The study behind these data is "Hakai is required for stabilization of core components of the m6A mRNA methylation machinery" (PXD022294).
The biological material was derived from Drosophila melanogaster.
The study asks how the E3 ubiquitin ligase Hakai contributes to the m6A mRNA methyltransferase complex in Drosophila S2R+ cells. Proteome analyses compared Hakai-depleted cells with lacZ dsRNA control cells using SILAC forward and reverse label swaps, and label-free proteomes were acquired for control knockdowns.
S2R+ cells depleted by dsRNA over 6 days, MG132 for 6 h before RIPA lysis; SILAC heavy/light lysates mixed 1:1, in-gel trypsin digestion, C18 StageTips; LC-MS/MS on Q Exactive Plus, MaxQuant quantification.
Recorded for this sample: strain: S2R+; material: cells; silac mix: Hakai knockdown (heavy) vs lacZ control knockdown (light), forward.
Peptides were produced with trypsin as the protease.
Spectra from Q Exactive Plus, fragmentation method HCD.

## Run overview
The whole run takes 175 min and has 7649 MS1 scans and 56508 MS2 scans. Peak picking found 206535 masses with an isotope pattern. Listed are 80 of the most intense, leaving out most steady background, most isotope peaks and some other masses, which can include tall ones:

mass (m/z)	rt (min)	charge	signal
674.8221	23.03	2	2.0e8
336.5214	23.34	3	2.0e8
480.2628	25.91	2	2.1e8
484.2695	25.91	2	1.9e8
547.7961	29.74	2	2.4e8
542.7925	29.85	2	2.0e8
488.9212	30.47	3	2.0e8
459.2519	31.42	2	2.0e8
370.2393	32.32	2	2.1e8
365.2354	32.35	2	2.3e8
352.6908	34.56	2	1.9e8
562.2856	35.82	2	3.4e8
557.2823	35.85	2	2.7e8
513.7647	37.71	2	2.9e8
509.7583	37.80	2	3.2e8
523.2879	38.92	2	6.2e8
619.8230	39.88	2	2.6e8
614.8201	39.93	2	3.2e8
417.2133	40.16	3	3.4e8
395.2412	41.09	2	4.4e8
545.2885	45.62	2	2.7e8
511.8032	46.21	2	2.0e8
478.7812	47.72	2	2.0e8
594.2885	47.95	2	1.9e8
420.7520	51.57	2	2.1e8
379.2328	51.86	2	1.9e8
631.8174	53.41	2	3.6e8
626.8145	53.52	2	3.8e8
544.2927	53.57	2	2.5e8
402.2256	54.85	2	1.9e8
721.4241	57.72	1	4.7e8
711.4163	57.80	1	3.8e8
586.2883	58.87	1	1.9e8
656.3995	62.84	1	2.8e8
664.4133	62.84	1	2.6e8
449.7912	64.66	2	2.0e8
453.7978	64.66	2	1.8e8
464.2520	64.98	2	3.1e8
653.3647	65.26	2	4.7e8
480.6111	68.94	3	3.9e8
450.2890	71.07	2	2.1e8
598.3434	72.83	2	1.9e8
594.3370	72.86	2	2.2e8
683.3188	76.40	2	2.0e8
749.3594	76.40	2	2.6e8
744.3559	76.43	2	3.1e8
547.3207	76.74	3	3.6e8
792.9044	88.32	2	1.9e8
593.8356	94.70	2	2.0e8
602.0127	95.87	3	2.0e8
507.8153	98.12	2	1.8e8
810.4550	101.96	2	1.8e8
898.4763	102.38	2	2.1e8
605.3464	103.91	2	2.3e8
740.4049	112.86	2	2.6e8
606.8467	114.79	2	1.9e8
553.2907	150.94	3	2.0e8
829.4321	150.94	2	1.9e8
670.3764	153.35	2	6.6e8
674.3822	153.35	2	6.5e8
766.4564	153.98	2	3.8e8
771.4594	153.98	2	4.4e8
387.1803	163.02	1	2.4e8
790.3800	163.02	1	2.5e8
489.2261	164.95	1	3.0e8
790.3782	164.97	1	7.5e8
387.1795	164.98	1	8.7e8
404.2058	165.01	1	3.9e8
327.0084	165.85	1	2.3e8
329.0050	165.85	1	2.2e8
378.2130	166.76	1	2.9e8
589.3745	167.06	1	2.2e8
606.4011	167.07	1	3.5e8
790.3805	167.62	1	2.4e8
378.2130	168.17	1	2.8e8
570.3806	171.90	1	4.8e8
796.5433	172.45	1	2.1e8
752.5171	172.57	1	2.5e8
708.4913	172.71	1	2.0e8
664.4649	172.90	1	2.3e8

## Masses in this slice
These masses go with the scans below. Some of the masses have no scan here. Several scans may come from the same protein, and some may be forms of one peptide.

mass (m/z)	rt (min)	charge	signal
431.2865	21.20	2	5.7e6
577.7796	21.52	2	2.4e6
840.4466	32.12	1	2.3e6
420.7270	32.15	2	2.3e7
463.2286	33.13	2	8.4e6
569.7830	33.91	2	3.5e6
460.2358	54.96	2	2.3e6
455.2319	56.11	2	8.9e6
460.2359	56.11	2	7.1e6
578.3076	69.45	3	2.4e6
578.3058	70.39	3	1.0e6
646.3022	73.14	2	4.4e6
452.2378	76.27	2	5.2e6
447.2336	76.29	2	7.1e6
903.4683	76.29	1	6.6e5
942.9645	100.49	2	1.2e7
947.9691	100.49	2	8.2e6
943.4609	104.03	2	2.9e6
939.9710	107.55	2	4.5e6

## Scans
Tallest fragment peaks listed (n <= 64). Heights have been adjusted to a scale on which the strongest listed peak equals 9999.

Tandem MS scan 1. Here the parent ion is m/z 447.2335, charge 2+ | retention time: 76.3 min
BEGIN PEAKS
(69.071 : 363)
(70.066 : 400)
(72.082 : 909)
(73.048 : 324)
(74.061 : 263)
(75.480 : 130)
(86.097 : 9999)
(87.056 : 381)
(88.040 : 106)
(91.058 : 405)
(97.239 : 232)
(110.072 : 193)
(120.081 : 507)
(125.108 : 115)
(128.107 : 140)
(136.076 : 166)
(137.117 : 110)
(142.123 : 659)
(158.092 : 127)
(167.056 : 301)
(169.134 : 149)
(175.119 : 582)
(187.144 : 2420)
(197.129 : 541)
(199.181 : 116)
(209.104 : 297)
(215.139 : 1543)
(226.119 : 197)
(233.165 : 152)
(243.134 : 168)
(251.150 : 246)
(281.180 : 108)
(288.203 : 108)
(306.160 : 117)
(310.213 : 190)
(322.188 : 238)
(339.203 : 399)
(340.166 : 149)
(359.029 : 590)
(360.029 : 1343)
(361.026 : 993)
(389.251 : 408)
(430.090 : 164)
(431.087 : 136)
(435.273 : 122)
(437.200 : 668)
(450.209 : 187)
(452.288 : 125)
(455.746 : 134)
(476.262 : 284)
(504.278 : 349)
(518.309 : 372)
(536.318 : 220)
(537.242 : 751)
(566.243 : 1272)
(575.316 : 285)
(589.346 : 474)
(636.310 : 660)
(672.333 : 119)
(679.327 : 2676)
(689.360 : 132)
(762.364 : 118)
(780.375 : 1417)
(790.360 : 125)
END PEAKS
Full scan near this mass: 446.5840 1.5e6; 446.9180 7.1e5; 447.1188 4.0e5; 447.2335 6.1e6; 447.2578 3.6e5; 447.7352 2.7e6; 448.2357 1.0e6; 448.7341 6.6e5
Annotated peaks: 74.061 -> Imm-T | 86.097 -> Imm-L/I | 158.092 -> y_1-NH3 | 175.119 -> y_1 | 187.144 -> a_2 | 197.129 -> b_2-H2O | 215.139 -> b_2 | 243.134 -> internal-LE | 306.160 -> y_2 | 310.213 -> b_3-H2O | 340.166 -> y_5^2 | 437.200 -> y_3 | 566.243 -> y_4 | 679.327 -> y_5 | 762.364 -> y_6-H2O | 780.375 -> y_6
Shortlist: {"ITLEMMR": 0.99}

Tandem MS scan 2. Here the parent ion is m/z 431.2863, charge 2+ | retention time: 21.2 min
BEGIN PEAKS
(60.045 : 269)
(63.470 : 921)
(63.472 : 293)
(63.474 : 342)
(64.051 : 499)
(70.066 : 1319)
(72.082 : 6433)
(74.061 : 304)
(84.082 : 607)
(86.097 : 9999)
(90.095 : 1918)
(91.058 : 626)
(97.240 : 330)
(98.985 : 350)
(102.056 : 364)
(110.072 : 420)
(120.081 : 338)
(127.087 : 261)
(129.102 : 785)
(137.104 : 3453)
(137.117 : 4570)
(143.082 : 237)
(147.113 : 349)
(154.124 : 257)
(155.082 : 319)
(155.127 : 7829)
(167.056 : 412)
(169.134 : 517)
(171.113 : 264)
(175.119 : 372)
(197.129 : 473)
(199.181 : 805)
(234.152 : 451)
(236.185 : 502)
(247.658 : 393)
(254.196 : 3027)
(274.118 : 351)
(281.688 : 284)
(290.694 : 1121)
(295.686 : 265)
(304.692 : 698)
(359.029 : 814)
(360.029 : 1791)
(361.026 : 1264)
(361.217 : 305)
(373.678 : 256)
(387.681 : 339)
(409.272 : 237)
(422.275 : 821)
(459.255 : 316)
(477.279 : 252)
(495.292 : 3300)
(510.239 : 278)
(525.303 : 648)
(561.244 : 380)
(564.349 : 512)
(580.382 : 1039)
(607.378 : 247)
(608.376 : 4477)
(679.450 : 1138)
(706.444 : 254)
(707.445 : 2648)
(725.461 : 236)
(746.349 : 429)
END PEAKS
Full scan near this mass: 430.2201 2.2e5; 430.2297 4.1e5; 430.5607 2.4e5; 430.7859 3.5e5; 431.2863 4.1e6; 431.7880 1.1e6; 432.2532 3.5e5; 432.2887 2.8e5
Annotated peaks: 72.082 -> Imm-V | 74.061 -> Imm-T | 86.097 -> Imm-L/I | 137.117 -> y_1-H2O | 155.127 -> y_1 | 236.185 -> y_2-H2O | 254.196 -> y_2 | 295.686 -> b_5-H2O^2 | 304.692 -> b_5^2 | 477.279 -> b_4-H2O | 495.292 -> b_4 | 580.382 -> a_5 | 608.376 -> b_5 | 679.450 -> a_6 | 707.445 -> b_6
Shortlist: {"R[Label:13C(6)15N(4)]LNTIVK[Label:13C(6)15N(2)]": 0.85}

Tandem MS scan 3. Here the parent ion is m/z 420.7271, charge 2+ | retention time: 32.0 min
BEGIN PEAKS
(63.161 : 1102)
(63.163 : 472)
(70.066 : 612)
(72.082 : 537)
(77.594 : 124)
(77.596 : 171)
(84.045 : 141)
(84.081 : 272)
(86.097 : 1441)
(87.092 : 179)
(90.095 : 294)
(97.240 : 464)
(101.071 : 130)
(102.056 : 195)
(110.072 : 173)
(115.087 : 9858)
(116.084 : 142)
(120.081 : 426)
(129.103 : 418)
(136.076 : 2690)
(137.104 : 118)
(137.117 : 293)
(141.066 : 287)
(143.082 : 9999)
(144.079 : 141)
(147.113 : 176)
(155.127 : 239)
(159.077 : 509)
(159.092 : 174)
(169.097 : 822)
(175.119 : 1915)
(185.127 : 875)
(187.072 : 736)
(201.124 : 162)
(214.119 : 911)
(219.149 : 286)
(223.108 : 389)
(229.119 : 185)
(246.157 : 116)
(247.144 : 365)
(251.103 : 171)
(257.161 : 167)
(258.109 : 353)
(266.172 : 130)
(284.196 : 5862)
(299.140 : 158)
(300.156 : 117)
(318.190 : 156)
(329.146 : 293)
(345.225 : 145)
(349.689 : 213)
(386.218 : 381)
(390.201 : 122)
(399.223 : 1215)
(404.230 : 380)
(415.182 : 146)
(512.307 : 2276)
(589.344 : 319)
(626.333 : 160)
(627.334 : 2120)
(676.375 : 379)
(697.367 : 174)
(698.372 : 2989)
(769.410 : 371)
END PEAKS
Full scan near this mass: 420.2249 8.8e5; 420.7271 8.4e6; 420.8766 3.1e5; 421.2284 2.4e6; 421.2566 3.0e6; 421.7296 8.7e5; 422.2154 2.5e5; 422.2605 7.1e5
Annotated peaks: 72.082 -> Imm-V | 86.097 -> Imm-L/I | 115.087 -> a_2 | 143.082 -> b_2 | 159.077 -> internal-AD-CO | 185.127 -> y_1 | 187.072 -> internal-AD | 201.124 -> internal-DL-CO | 214.119 -> b_3 | 229.119 -> internal-DL | 258.109 -> internal-AAD | 284.196 -> y_2 | 300.156 -> internal-ADL | 329.146 -> b_4 | 349.689 -> y_6^2 | 399.223 -> y_3 | 415.182 -> internal-ADLD | 512.307 -> y_4 | 627.334 -> y_5 | 698.372 -> y_6 | 769.410 -> y_7
Shortlist: {"AAADLDVR[Label:13C(6)15N(4)]": 0.99}

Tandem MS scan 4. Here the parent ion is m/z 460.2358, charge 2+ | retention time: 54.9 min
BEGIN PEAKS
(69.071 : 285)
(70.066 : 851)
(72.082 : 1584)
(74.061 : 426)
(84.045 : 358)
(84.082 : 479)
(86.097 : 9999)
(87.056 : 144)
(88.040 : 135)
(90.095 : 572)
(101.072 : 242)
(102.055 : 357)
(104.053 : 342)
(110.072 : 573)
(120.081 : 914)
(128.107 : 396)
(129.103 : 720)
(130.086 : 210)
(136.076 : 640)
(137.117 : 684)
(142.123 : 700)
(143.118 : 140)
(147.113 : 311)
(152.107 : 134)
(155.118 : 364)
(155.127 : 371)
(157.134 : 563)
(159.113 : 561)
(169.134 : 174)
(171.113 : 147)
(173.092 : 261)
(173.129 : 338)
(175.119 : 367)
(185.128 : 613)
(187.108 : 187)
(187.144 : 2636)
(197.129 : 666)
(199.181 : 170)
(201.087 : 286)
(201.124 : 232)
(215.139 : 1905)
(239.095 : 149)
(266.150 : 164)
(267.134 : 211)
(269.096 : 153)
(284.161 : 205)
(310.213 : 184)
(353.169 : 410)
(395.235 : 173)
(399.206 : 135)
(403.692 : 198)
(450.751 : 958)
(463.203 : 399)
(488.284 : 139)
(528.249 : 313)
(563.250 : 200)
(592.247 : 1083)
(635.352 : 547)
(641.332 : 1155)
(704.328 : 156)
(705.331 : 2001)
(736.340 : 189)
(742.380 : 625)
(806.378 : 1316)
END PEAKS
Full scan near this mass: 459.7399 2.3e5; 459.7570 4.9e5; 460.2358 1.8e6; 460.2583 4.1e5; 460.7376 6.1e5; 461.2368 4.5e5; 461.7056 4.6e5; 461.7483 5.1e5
Against scan 1, this peptide measures about 26.00 Da heavier. Shared peaks include that scan's b_2. Shifted by that mass, divided by the ion's charge: that scan's y_3 to 463.203, y_4 to 592.247, y_5 to 705.331, y_5^2 to 353.169, y_6 to 806.378.
Annotated peaks: 74.061 -> Imm-T | 84.045 -> Imm-E-H2O | 86.097 -> Imm-L/I | 102.055 -> Imm-E | 104.053 -> Imm-M | 185.128 -> y_1 | 187.144 -> a_2 | 197.129 -> b_2-H2O | 215.139 -> b_2 | 310.213 -> b_3-H2O | 353.169 -> y_5^2 | 399.206 -> y_3-CH4SO | 403.692 -> y_6^2 | 463.203 -> y_3 | 528.249 -> y_4-CH4SO | 592.247 -> y_4 | 641.332 -> y_5-CH4SO | 705.331 -> y_5 | 742.380 -> y_6-CH4SO | 806.378 -> y_6
Shortlist: {"ITLEM[Oxidation]MR[Label:13C(6)15N(4)]": 0.60, "ITLEMM[Oxidation]R[Label:13C(6)15N(4)]": 0.40}

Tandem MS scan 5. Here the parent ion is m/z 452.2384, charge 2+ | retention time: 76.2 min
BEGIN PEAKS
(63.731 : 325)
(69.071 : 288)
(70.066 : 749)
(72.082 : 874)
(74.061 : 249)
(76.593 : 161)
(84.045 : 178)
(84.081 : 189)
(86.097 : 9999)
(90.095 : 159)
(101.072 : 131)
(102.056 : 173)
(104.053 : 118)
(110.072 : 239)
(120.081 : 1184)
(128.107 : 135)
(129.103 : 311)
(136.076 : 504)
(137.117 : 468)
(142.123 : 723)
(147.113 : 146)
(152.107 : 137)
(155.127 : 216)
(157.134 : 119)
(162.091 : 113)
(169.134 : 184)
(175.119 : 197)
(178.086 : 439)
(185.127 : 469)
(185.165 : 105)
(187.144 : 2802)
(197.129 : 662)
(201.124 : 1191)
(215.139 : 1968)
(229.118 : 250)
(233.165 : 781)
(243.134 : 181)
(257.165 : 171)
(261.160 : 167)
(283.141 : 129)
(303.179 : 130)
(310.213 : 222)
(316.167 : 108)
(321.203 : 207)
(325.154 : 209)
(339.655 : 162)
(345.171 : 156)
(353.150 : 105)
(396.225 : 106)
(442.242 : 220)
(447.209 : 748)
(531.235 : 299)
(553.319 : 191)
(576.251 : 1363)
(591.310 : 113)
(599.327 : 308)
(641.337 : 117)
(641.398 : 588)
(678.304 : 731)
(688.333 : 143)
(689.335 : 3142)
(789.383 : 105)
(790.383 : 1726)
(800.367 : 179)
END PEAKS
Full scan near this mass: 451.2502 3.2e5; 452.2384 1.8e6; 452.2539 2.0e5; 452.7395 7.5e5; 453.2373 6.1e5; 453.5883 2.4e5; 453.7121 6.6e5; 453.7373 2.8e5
Relative to scan 1, the neutral mass is about 10.01 Da heavier. Shared peaks include scan 1's b_2. Moved by the same mass: scan 1's y_1 to 185.127, y_2 to 316.167, y_3 to 447.209, y_4 to 576.251, y_5 to 689.335.
Annotated peaks: 74.061 -> Imm-T | 84.045 -> Imm-E-H2O | 86.097 -> Imm-L/I | 102.056 -> Imm-E | 104.053 -> Imm-M | 185.127 -> y_1 | 187.144 -> a_2 | 197.129 -> b_2-H2O | 215.139 -> b_2 | 243.134 -> internal-LE | 310.213 -> b_3-H2O | 316.167 -> y_2 | 345.171 -> y_5^2 | 447.209 -> y_3 | 576.251 -> y_4 | 689.335 -> y_5 | 790.383 -> y_6
Shortlist: {"ITLEMMR[Label:13C(6)15N(4)]": 0.99}

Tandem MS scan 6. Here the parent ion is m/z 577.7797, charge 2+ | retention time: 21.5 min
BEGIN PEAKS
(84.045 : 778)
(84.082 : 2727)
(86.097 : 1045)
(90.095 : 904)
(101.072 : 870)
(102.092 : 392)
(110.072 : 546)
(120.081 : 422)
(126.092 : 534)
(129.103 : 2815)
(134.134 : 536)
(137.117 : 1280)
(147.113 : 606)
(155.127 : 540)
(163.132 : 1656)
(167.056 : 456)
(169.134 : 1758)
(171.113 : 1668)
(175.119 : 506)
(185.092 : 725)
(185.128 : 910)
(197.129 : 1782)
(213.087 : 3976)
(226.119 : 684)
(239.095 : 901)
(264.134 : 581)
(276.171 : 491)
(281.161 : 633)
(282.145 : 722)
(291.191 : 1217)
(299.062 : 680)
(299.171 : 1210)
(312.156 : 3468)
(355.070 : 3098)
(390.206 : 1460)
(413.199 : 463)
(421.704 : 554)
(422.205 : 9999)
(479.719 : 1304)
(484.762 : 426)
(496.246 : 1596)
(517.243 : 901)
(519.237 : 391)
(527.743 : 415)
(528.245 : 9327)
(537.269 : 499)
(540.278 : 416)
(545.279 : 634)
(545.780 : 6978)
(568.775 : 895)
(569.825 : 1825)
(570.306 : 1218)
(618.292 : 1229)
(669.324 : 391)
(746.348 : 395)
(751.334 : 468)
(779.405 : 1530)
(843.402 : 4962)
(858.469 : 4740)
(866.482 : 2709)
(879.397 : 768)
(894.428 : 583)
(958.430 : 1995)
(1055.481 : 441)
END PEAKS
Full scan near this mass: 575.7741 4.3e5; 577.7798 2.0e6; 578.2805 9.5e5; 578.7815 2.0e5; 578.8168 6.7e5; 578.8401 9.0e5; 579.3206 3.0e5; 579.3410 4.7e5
Annotated peaks: 84.045 -> Imm-Q-NH3 | 101.072 -> Imm-Q | 169.134 -> a_2 | 185.092 -> internal-PD-CO | 185.128 -> y_1 | 197.129 -> b_2 | 213.087 -> internal-PD | 226.119 -> internal-PQ | 312.156 -> b_3 | 390.206 -> y_7-CH4SO^2 | 413.199 -> y_7-H2O^2 | 422.205 -> y_7^2 | 479.719 -> y_8^2 | 496.246 -> y_9-CH4SO^2 | 517.243 -> y_4 | 519.237 -> y_9-H2O^2 | 528.245 -> y_9^2 | 537.269 -> b_5 | 545.780 -> precursor-CH4SO^2 | 568.775 -> precursor-H2O^2 | 618.292 -> y_5 | 746.348 -> y_6 | 779.405 -> y_7-CH4SO | 843.402 -> y_7 | 894.428 -> y_8-CH4SO | 958.430 -> y_8 | 1055.481 -> y_9
Shortlist: {"VPDPQTGQM[Oxidation]R[Label:13C(6)15N(4)]": 0.99}

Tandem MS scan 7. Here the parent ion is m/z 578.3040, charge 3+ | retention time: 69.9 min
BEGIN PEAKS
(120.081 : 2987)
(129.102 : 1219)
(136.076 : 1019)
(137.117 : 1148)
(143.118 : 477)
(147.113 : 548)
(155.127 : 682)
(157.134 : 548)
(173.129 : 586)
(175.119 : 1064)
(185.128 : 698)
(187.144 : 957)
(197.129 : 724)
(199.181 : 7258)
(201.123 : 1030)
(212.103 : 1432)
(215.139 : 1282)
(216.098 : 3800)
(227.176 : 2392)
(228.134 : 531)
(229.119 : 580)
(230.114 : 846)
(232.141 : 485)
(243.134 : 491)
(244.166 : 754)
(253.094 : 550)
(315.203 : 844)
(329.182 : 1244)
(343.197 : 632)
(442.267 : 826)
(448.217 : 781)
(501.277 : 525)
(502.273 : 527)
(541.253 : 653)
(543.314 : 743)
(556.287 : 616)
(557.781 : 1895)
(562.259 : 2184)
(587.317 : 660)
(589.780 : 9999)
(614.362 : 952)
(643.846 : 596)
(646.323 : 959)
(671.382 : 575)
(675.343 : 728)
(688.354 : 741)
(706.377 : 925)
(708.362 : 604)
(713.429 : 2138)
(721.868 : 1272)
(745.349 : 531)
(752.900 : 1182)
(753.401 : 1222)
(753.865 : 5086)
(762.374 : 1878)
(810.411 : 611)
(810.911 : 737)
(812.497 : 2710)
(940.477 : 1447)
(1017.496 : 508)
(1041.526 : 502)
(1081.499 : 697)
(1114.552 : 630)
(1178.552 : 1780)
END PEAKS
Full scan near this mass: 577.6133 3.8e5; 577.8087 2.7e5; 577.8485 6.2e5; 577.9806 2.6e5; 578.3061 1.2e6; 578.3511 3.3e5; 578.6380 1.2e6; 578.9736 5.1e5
Annotated peaks: 120.081 -> Imm-F | 173.129 -> internal-IS-CO | 175.119 -> y_1 | 199.181 -> a_2 | 201.123 -> internal-IS | 216.098 -> internal-SQ | 227.176 -> b_2 | 329.182 -> internal-ISQ | 442.267 -> b_4 | 541.253 -> y_8^2 | 557.781 -> y_9-CH4SO^2 | 589.780 -> y_9^2 | 646.323 -> y_10^2 | 721.868 -> y_12-CH4SO^2 | 745.349 -> y_12-NH3^2 | 753.865 -> y_12^2 | 810.411 -> y_13^2 | 810.911 -> y_13^2+i | 1017.496 -> y_8-CH4SO | 1081.499 -> y_8 | 1114.552 -> y_9-CH4SO | 1178.552 -> y_9
Shortlist: {"LISQIPPKEEEM[Oxidation]FR": 0.90}
Likely interfering peptide: EPHPIM[Oxidation]TFSINSADR (3+), giving 448.217 -> y_4 | 562.259 -> y_5 | 675.343 -> y_6 | 762.374 -> y_7

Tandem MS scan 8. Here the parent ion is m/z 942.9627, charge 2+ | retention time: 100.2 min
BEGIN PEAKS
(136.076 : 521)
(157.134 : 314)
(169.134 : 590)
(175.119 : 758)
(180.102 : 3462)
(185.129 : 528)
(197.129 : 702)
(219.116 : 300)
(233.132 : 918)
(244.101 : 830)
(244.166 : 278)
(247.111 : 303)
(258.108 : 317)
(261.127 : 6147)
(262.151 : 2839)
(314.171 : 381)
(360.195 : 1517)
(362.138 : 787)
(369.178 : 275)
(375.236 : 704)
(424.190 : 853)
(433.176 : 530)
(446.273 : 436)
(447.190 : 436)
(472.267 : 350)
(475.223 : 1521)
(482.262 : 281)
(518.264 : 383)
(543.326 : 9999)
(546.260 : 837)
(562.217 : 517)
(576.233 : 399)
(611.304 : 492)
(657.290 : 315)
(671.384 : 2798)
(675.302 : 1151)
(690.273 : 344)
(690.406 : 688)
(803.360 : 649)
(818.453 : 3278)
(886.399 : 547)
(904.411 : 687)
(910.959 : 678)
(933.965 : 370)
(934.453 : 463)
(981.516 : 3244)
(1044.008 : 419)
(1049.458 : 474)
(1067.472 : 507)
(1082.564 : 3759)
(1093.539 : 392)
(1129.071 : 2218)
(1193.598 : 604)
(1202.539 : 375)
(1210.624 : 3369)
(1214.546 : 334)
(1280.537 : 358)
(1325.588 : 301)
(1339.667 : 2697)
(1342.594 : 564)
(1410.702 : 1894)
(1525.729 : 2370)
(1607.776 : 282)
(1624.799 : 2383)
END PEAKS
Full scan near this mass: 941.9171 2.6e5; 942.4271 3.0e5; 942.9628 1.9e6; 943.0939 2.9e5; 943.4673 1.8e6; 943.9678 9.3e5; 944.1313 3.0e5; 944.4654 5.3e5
Annotated peaks: 136.076 -> Imm-Y | 157.134 -> internal-AI-CO | 175.119 -> y_1 | 185.129 -> internal-AI | 197.129 -> b_2-CH4SO | 219.116 -> internal-M[Oxidation]V-CO | 233.132 -> a_2 | 247.111 -> internal-M[Oxidation]V | 258.108 -> internal-EQ | 261.127 -> b_2 | 262.151 -> y_2 | 360.195 -> b_3 | 362.138 -> internal-M[Oxidation]VD | 375.236 -> y_3 | 433.176 -> internal-M[Oxidation]VDA | 446.273 -> y_4 | 475.223 -> b_4 | 482.262 -> y_8-H2O^2 | 518.264 -> a_5 | 543.326 -> y_5 | 546.260 -> b_5 | 611.304 -> b_6-CH4SO | 657.290 -> b_6-H2O | 671.384 -> y_6 | 675.302 -> b_6 | 803.360 -> b_7 | 818.453 -> y_7 | 886.399 -> b_8-H2O | 904.411 -> b_8 | 910.959 -> precursor-CH4SO^2 | 933.965 -> precursor-H2O^2 | 934.453 -> precursor-NH3^2 | 981.516 -> y_8 | 1049.458 -> b_9-H2O | 1067.472 -> b_9 | 1082.564 -> y_9 | 1193.598 -> y_10-NH3 | 1210.624 -> y_10 | 1214.546 -> b_10 | 1339.667 -> y_11 | 1342.594 -> b_11 | 1410.702 -> y_12 | 1525.729 -> y_13 | 1607.776 -> y_14-NH3 | 1624.799 -> y_14
Shortlist: {"IM[Oxidation]VDAEQTYFQPAISR": 0.99}

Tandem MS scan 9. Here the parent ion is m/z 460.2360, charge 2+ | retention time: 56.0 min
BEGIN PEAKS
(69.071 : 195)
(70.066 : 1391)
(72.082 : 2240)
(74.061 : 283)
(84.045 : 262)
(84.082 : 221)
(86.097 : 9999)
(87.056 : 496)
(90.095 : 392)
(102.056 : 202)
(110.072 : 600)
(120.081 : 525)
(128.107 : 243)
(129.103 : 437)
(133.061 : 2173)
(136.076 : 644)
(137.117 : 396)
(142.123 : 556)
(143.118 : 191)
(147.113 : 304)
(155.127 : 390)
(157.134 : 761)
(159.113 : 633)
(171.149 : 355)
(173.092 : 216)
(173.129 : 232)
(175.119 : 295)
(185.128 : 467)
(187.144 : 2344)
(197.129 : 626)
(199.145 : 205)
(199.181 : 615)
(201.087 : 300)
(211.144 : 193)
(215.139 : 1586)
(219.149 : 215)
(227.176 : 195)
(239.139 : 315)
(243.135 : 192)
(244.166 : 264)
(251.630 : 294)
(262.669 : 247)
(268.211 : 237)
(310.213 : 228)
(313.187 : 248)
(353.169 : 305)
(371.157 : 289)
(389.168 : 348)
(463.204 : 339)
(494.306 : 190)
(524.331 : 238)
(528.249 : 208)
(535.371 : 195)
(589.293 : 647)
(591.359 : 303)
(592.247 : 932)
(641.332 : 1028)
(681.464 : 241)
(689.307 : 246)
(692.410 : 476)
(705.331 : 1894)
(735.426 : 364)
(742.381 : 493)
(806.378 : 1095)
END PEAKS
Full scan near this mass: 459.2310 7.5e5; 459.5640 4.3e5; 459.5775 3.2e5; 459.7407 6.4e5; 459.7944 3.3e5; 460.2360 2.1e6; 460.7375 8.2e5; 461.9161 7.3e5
Compared with scan 5, the neutral mass is about 16.00 Da heavier. Shared peaks include that scan's b_2 and y_1. Shifted by that mass, divided by the ion's charge: that scan's y_3 to 463.204, y_4 to 592.247, y_5 to 705.331, y_5^2 to 353.169, y_6 to 806.378.
Annotated peaks: 74.061 -> Imm-T | 84.045 -> Imm-E-H2O | 86.097 -> Imm-L/I | 102.056 -> Imm-E | 185.128 -> y_1 | 187.144 -> a_2 | 197.129 -> b_2-H2O | 215.139 -> b_2 | 243.135 -> internal-LE | 310.213 -> b_3-H2O | 353.169 -> y_5^2 | 463.204 -> y_3 | 528.249 -> y_4-CH4SO | 592.247 -> y_4 | 641.332 -> y_5-CH4SO | 705.331 -> y_5 | 742.381 -> y_6-CH4SO | 806.378 -> y_6
Shortlist: {"ITLEM[Oxidation]MR[Label:13C(6)15N(4)]": 0.60, "ITLEMM[Oxidation]R[Label:13C(6)15N(4)]": 0.40}

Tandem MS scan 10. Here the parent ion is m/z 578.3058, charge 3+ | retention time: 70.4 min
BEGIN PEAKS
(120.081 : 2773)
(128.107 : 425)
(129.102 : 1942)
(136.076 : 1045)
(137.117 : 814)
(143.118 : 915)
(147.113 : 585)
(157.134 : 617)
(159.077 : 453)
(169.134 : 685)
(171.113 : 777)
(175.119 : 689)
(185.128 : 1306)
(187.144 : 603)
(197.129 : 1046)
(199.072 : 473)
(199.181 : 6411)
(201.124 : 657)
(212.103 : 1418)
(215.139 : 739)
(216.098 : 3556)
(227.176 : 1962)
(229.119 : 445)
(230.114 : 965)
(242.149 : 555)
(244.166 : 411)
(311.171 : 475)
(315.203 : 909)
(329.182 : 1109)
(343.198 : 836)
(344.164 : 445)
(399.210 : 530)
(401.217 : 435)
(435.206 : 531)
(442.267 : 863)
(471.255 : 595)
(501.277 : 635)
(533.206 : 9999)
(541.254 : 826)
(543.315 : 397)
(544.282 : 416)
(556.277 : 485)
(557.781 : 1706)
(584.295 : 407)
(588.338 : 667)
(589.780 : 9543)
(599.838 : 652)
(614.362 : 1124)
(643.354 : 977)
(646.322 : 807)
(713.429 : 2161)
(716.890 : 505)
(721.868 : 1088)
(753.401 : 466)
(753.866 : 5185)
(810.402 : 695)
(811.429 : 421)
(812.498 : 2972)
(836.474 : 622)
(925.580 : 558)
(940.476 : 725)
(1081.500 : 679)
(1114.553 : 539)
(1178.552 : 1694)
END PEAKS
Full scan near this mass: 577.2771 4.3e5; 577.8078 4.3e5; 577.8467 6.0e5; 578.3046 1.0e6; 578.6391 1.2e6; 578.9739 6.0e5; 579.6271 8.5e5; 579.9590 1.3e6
Same precursor as scan 7 and at about the same time. The peaks in common include scan 7's y_1, y_8, y_8^2, y_9, y_9^2, y_10^2, y_12^2 and y_13^2.
Annotated peaks: 120.081 -> Imm-F | 175.119 -> y_1 | 199.181 -> a_2 | 227.176 -> b_2 | 311.171 -> internal-ISQ-H2O | 329.182 -> internal-ISQ | 442.267 -> b_4 | 541.254 -> y_8^2 | 557.781 -> y_9-CH4SO^2 | 589.780 -> y_9^2 | 646.322 -> y_10^2 | 721.868 -> y_12-CH4SO^2 | 753.866 -> y_12^2 | 810.402 -> y_13^2 | 1081.500 -> y_8 | 1114.553 -> y_9-CH4SO | 1178.552 -> y_9
Shortlist: {"LISQIPPKEEEM[Oxidation]FR": 0.90}

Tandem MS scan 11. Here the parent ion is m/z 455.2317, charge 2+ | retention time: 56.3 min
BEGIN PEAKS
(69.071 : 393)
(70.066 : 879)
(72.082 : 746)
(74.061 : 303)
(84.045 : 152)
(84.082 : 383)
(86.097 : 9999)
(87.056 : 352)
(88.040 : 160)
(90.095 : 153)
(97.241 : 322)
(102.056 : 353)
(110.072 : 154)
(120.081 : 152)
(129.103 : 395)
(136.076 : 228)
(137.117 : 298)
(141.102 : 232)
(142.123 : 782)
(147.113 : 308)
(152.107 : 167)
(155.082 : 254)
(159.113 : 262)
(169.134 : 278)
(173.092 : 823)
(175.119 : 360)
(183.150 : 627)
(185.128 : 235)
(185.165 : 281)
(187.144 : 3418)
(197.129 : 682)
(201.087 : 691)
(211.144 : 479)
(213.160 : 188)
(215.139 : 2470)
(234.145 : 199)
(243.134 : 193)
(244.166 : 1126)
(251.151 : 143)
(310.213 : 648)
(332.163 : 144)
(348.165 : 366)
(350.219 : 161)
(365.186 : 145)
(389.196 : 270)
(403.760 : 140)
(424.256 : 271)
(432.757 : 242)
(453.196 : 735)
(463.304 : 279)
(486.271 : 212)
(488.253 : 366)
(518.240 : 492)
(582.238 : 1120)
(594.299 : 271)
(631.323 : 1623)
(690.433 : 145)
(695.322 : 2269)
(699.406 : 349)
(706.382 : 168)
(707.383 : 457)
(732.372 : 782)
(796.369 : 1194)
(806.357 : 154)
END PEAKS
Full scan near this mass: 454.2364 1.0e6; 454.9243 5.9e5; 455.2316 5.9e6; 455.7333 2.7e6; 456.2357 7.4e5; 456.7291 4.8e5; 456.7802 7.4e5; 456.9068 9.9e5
Against scan 1, this peptide measures about 16.00 Da heavier. The peaks in common include that scan's b_2 and y_1. Shifted by that mass, divided by the ion's charge: that scan's y_3 to 453.196, y_4 to 582.238, y_5 to 695.322, y_5^2 to 348.165, y_6 to 796.369.
Annotated peaks: 74.061 -> Imm-T | 84.045 -> Imm-E-H2O | 86.097 -> Imm-L/I | 102.056 -> Imm-E | 175.119 -> y_1 | 187.144 -> a_2 | 197.129 -> b_2-H2O | 215.139 -> b_2 | 243.134 -> internal-LE | 310.213 -> b_3-H2O | 348.165 -> y_5^2 | 389.196 -> y_3-CH4SO | 453.196 -> y_3 | 518.240 -> y_4-CH4SO | 582.238 -> y_4 | 631.323 -> y_5-CH4SO | 695.322 -> y_5 | 732.372 -> y_6-CH4SO | 796.369 -> y_6
Shortlist: {"ITLEM[Oxidation]MR": 0.50, "ITLEMM[Oxidation]R": 0.45}

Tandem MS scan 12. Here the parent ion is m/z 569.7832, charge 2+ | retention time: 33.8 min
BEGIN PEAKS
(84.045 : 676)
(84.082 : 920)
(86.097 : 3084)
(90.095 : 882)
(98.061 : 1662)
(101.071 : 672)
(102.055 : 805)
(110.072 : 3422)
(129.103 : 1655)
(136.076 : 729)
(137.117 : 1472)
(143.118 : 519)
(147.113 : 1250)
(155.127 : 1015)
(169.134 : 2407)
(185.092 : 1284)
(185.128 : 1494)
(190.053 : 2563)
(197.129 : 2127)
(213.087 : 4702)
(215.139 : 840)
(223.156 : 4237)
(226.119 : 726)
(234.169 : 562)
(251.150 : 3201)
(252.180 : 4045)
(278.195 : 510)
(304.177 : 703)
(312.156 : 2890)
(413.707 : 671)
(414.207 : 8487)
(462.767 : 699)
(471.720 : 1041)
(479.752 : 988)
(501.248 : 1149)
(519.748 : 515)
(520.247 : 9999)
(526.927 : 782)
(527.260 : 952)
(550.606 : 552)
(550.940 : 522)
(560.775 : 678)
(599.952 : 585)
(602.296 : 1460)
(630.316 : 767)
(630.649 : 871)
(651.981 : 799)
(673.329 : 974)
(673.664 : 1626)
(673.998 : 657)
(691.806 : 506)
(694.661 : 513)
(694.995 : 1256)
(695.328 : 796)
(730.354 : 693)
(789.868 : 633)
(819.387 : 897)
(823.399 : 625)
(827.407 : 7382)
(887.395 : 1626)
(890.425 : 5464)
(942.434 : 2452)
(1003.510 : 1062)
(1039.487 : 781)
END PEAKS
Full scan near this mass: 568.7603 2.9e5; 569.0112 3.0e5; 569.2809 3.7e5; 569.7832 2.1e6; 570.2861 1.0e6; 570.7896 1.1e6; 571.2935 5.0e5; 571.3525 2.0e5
Relative to scan 6, the neutral mass is about 15.99 Da lighter. Recurring here: scan 6's b_2, b_3 and y_1. Moved by the same mass, divided by the ion's charge: scan 6's y_4 to 501.248, y_5 to 602.296, y_6 to 730.354, y_7 to 827.407, y_7^2 to 414.207.
Annotated peaks: 84.045 -> Imm-Q-NH3 | 101.071 -> Imm-Q | 169.134 -> a_2 | 185.092 -> internal-PD-CO | 185.128 -> y_1 | 197.129 -> b_2 | 213.087 -> internal-PD | 226.119 -> internal-PQ | 312.156 -> b_3 | 414.207 -> y_7^2 | 471.720 -> y_8^2 | 501.248 -> y_4 | 520.247 -> y_9^2 | 560.775 -> precursor-H2O^2 | 602.296 -> y_5 | 730.354 -> y_6 | 823.399 -> b_8 | 827.407 -> y_7 | 942.434 -> y_8 | 1039.487 -> y_9
Shortlist: {"VPDPQTGQMR[Label:13C(6)15N(4)]": 0.99}

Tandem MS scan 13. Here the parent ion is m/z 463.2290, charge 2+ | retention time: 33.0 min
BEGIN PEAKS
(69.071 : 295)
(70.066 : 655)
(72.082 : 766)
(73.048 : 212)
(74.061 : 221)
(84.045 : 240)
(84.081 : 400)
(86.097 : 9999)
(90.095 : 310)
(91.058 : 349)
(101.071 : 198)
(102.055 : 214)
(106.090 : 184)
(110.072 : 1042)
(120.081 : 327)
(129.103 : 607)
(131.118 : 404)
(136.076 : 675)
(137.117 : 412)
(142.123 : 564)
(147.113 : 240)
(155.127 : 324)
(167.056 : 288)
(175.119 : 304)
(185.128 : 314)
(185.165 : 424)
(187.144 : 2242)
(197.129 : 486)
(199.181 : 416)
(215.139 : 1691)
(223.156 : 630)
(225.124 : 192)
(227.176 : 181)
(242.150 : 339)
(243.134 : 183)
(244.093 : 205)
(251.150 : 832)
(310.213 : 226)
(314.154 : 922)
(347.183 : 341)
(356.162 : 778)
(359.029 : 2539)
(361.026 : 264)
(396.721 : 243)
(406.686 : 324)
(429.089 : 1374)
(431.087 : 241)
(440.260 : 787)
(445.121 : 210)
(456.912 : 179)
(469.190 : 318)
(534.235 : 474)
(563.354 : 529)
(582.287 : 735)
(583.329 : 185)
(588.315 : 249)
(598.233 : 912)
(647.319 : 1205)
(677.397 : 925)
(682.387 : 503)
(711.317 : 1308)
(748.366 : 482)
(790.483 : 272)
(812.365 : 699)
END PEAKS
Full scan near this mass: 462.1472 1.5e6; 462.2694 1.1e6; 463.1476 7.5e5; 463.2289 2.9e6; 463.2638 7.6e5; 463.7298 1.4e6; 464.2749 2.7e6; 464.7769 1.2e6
Relative to scan 1, the neutral mass is about 31.99 Da heavier. Recurring here: scan 1's b_2 and y_1. Shifted by that mass, divided by the ion's charge: that scan's y_3 to 469.190, y_4 to 598.233, y_5 to 711.317, y_5^2 to 356.162, y_6 to 812.365.
Annotated peaks: 74.061 -> Imm-T | 84.045 -> Imm-E-H2O | 86.097 -> Imm-L/I | 102.055 -> Imm-E | 175.119 -> y_1 | 187.144 -> a_2 | 197.129 -> b_2-H2O | 215.139 -> b_2 | 225.124 -> internal-LE-H2O | 243.134 -> internal-LE | 310.213 -> b_3-H2O | 356.162 -> y_5^2 | 406.686 -> y_6^2 | 469.190 -> y_3 | 534.235 -> y_4-CH4SO | 598.233 -> y_4 | 647.319 -> y_5-CH4SO | 711.317 -> y_5 | 748.366 -> y_6-CH4SO | 812.365 -> y_6
Shortlist: {"ITLEM[Oxidation]M[Oxidation]R": 0.99}

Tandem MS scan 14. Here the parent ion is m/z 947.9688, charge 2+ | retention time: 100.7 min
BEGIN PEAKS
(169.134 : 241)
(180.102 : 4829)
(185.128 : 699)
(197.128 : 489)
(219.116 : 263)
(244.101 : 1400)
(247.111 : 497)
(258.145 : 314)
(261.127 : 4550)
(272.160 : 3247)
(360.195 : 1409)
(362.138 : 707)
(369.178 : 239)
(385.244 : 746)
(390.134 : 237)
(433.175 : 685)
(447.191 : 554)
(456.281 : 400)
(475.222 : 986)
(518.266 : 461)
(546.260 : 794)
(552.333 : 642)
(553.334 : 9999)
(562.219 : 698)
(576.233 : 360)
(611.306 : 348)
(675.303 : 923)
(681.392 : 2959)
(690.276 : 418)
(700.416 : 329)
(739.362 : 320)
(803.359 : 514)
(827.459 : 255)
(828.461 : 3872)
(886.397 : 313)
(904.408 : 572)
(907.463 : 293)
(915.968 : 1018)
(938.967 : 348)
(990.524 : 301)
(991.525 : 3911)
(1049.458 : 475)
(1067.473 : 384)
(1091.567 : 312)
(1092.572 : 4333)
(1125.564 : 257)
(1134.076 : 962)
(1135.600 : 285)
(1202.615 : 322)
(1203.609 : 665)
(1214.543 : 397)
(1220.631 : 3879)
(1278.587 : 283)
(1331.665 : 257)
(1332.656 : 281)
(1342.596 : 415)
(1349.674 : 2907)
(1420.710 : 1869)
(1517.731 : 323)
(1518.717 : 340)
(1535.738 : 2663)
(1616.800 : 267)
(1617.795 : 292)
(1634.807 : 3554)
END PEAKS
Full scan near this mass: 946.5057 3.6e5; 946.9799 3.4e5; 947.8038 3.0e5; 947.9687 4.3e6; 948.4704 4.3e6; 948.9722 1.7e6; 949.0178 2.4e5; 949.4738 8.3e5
Against scan 8, the neutral mass is about 10.01 Da heavier. The peaks in common include scan 8's b_4, b_5, b_6, b_7, b_8, b_9, b_10 and b_11. Moved by the same mass: scan 8's y_1 to 185.128, y_2 to 272.160, y_3 to 385.244, y_4 to 456.281, y_5 to 553.334.
Annotated peaks: 185.128 -> y_1 | 197.128 -> b_2-CH4SO | 219.116 -> internal-M[Oxidation]V-CO | 247.111 -> internal-M[Oxidation]V | 261.127 -> b_2 | 272.160 -> y_2 | 360.195 -> b_3 | 362.138 -> internal-M[Oxidation]VD | 385.244 -> y_3 | 433.175 -> internal-M[Oxidation]VDA | 456.281 -> y_4 | 475.222 -> b_4 | 518.266 -> a_5 | 546.260 -> b_5 | 553.334 -> y_5 | 611.306 -> b_6-CH4SO | 675.303 -> b_6 | 681.392 -> y_6 | 739.362 -> b_7-CH4SO | 803.359 -> b_7 | 828.461 -> y_7 | 886.397 -> b_8-H2O | 904.408 -> b_8 | 915.968 -> precursor-CH4SO^2 | 938.967 -> precursor-H2O^2 | 991.525 -> y_8 | 1049.458 -> b_9-H2O | 1067.473 -> b_9 | 1092.572 -> y_9 | 1202.615 -> y_10-H2O | 1203.609 -> y_10-NH3 | 1214.543 -> b_10 | 1220.631 -> y_10 | 1331.665 -> y_11-H2O | 1332.656 -> y_11-NH3 | 1342.596 -> b_11 | 1349.674 -> y_11 | 1420.710 -> y_12 | 1517.731 -> y_13-H2O | 1518.717 -> y_13-NH3 | 1535.738 -> y_13 | 1616.800 -> y_14-H2O | 1617.795 -> y_14-H2O+i | 1634.807 -> y_14
Shortlist: {"IM[Oxidation]VDAEQTYFQPAISR[Label:13C(6)15N(4)]": 0.99}

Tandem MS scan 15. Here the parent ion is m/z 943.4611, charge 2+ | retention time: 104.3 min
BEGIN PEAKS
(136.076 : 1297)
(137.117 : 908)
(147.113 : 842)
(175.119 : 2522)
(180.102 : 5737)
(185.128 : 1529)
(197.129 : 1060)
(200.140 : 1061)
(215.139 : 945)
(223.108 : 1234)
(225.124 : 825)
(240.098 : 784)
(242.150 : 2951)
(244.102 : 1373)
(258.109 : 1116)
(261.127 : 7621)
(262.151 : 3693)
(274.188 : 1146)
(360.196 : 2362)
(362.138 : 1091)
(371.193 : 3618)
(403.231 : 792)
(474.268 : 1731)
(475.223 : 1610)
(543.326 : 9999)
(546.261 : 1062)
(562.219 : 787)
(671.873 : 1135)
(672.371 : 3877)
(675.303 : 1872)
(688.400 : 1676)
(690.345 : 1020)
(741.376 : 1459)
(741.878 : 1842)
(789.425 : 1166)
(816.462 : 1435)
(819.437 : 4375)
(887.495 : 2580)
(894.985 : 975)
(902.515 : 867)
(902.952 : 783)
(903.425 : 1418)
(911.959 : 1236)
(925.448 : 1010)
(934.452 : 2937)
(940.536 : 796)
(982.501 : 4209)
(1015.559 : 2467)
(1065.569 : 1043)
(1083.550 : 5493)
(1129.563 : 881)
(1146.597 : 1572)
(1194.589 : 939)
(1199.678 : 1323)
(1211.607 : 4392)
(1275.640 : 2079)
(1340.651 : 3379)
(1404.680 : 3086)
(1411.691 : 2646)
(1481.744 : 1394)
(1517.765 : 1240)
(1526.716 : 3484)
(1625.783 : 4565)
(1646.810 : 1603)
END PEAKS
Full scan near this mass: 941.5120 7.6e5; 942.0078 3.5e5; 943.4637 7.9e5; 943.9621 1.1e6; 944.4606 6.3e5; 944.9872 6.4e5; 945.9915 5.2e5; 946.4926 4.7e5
Relative to scan 8, the neutral mass is about 1.00 Da heavier. The peaks in common include that scan's b_2, b_3, b_4, b_5, b_6, y_1, y_2 and y_5. Shifted by that mass: scan 8's y_6 to 672.371, y_7 to 819.437, y_8 to 982.501, y_9 to 1083.550, y_10 to 1211.607.
Annotated peaks: 136.076 -> Imm-Y | 175.119 -> y_1 | 185.128 -> internal-AI | 197.129 -> b_2-CH4SO | 240.098 -> internal-EQ-H2O | 258.109 -> internal-EQ | 261.127 -> b_2 | 262.151 -> y_2 | 360.196 -> b_3 | 362.138 -> internal-M[Oxidation]VD | 475.223 -> b_4 | 543.326 -> y_5 | 546.261 -> b_5 | 672.371 -> y_6 | 675.303 -> b_6 | 819.437 -> y_7 | 934.452 -> precursor-H2O^2 | 982.501 -> y_8 | 1083.550 -> y_9 | 1194.589 -> y_10-NH3 | 1211.607 -> y_10 | 1340.651 -> y_11 | 1411.691 -> y_12 | 1526.716 -> y_13 | 1625.783 -> y_14
Shortlist: {"IM[Oxidation]VDAEQTYFQ[Deamidated]PAISR": 0.99}

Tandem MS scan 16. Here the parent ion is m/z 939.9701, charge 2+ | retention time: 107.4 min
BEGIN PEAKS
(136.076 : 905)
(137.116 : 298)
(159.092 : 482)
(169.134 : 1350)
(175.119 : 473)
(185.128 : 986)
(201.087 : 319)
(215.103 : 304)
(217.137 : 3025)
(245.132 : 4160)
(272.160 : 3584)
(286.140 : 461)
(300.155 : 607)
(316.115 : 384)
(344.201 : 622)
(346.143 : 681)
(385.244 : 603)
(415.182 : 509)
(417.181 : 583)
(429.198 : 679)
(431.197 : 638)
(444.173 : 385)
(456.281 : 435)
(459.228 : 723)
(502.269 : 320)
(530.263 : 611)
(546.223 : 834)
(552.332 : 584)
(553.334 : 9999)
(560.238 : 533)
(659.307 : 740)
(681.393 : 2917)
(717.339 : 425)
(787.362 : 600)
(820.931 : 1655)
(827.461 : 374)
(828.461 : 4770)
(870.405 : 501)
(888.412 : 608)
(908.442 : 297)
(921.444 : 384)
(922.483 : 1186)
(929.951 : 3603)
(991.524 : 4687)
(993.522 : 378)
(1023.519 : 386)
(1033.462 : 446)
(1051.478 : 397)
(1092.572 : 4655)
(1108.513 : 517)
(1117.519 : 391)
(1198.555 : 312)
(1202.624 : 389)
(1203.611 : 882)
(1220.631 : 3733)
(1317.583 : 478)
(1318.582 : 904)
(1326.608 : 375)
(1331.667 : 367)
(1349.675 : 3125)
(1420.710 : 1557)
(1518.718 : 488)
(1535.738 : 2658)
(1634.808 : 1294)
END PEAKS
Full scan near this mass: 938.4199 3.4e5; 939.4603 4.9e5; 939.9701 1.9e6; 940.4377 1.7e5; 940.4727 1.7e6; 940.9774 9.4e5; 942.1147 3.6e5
Against scan 14, the neutral mass is about 16.00 Da lighter. Shared peaks include that scan's y_7, y_8, y_9, y_10, y_11, y_12, y_13 and y_14. Moved by the same mass: scan 14's b_2 to 245.132, b_3 to 344.201, b_4 to 459.228, b_5 to 530.263, b_6 to 659.307.
Annotated peaks: 136.076 -> Imm-Y | 185.128 -> y_1 | 201.087 -> internal-AE | 215.103 -> internal-VD | 217.137 -> a_2 | 245.132 -> b_2 | 272.160 -> y_2 | 286.140 -> internal-VDA | 316.115 -> internal-DAE | 344.201 -> b_3 | 346.143 -> internal-MVD | 385.244 -> y_3 | 415.182 -> internal-VDAE | 417.181 -> internal-MVDA | 444.173 -> internal-DAEQ | 456.281 -> y_4 | 459.228 -> b_4 | 502.269 -> a_5 | 530.263 -> b_5 | 553.334 -> y_5 | 659.307 -> b_6 | 681.393 -> y_6 | 787.362 -> b_7 | 828.461 -> y_7 | 870.405 -> b_8-H2O | 888.412 -> b_8 | 991.524 -> y_8 | 1033.462 -> b_9-H2O | 1051.478 -> b_9 | 1092.572 -> y_9 | 1198.555 -> b_10 | 1202.624 -> y_10-H2O | 1203.611 -> y_10-NH3 | 1220.631 -> y_10 | 1326.608 -> b_11 | 1331.667 -> y_11-H2O | 1349.675 -> y_11 | 1420.710 -> y_12 | 1518.718 -> y_13-NH3 | 1535.738 -> y_13 | 1634.808 -> y_14
Shortlist: {"IMVDAEQTYFQPAISR[Label:13C(6)15N(4)]": 0.99}

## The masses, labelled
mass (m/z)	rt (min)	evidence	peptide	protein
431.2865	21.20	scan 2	R[Label:13C(6)15N(4)]LNTIVK[Label:13C(6)15N(2)]	slgA
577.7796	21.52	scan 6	VPDPQTGQM[Oxidation]R[Label:13C(6)15N(4)]	slgA
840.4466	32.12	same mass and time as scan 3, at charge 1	AAADLDVR[Label:13C(6)15N(4)]	slgA
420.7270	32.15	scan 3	AAADLDVR[Label:13C(6)15N(4)]	slgA
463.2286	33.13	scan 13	ITLEM[Oxidation]M[Oxidation]R	slgA
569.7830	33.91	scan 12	VPDPQTGQMR[Label:13C(6)15N(4)]	slgA
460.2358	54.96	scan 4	ITLEM[Oxidation]MR[Label:13C(6)15N(4)] (site uncertain)	slgA
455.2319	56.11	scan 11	ITLEM[Oxidation]MR (site uncertain)	slgA
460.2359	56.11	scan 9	ITLEM[Oxidation]MR[Label:13C(6)15N(4)] (site uncertain)	slgA
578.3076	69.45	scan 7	LISQIPPKEEEM[Oxidation]FR	slgA
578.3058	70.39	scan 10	LISQIPPKEEEM[Oxidation]FR	slgA
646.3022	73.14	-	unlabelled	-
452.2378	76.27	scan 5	ITLEMMR[Label:13C(6)15N(4)]	slgA
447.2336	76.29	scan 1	ITLEMMR	slgA
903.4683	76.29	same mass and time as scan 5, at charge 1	ITLEMMR[Label:13C(6)15N(4)]	slgA
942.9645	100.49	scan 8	IM[Oxidation]VDAEQTYFQPAISR	slgA
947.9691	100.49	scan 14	IM[Oxidation]VDAEQTYFQPAISR[Label:13C(6)15N(4)]	slgA
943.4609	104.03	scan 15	IM[Oxidation]VDAEQTYFQ[Deamidated]PAISR	slgA
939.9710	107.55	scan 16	IMVDAEQTYFQPAISR[Label:13C(6)15N(4)]	slgA

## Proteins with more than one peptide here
- Scans 1, 2, 3, 4, 5, 6, 7, 8, 9, 10, 11, 12, 13, 14, 15 and 16: 6 peptides of Proline dehydrogenase 1, mitochondrial (slgA, Q04499). These scans cover residues 401-410, 412-425 and 430-467 of its 681 residues.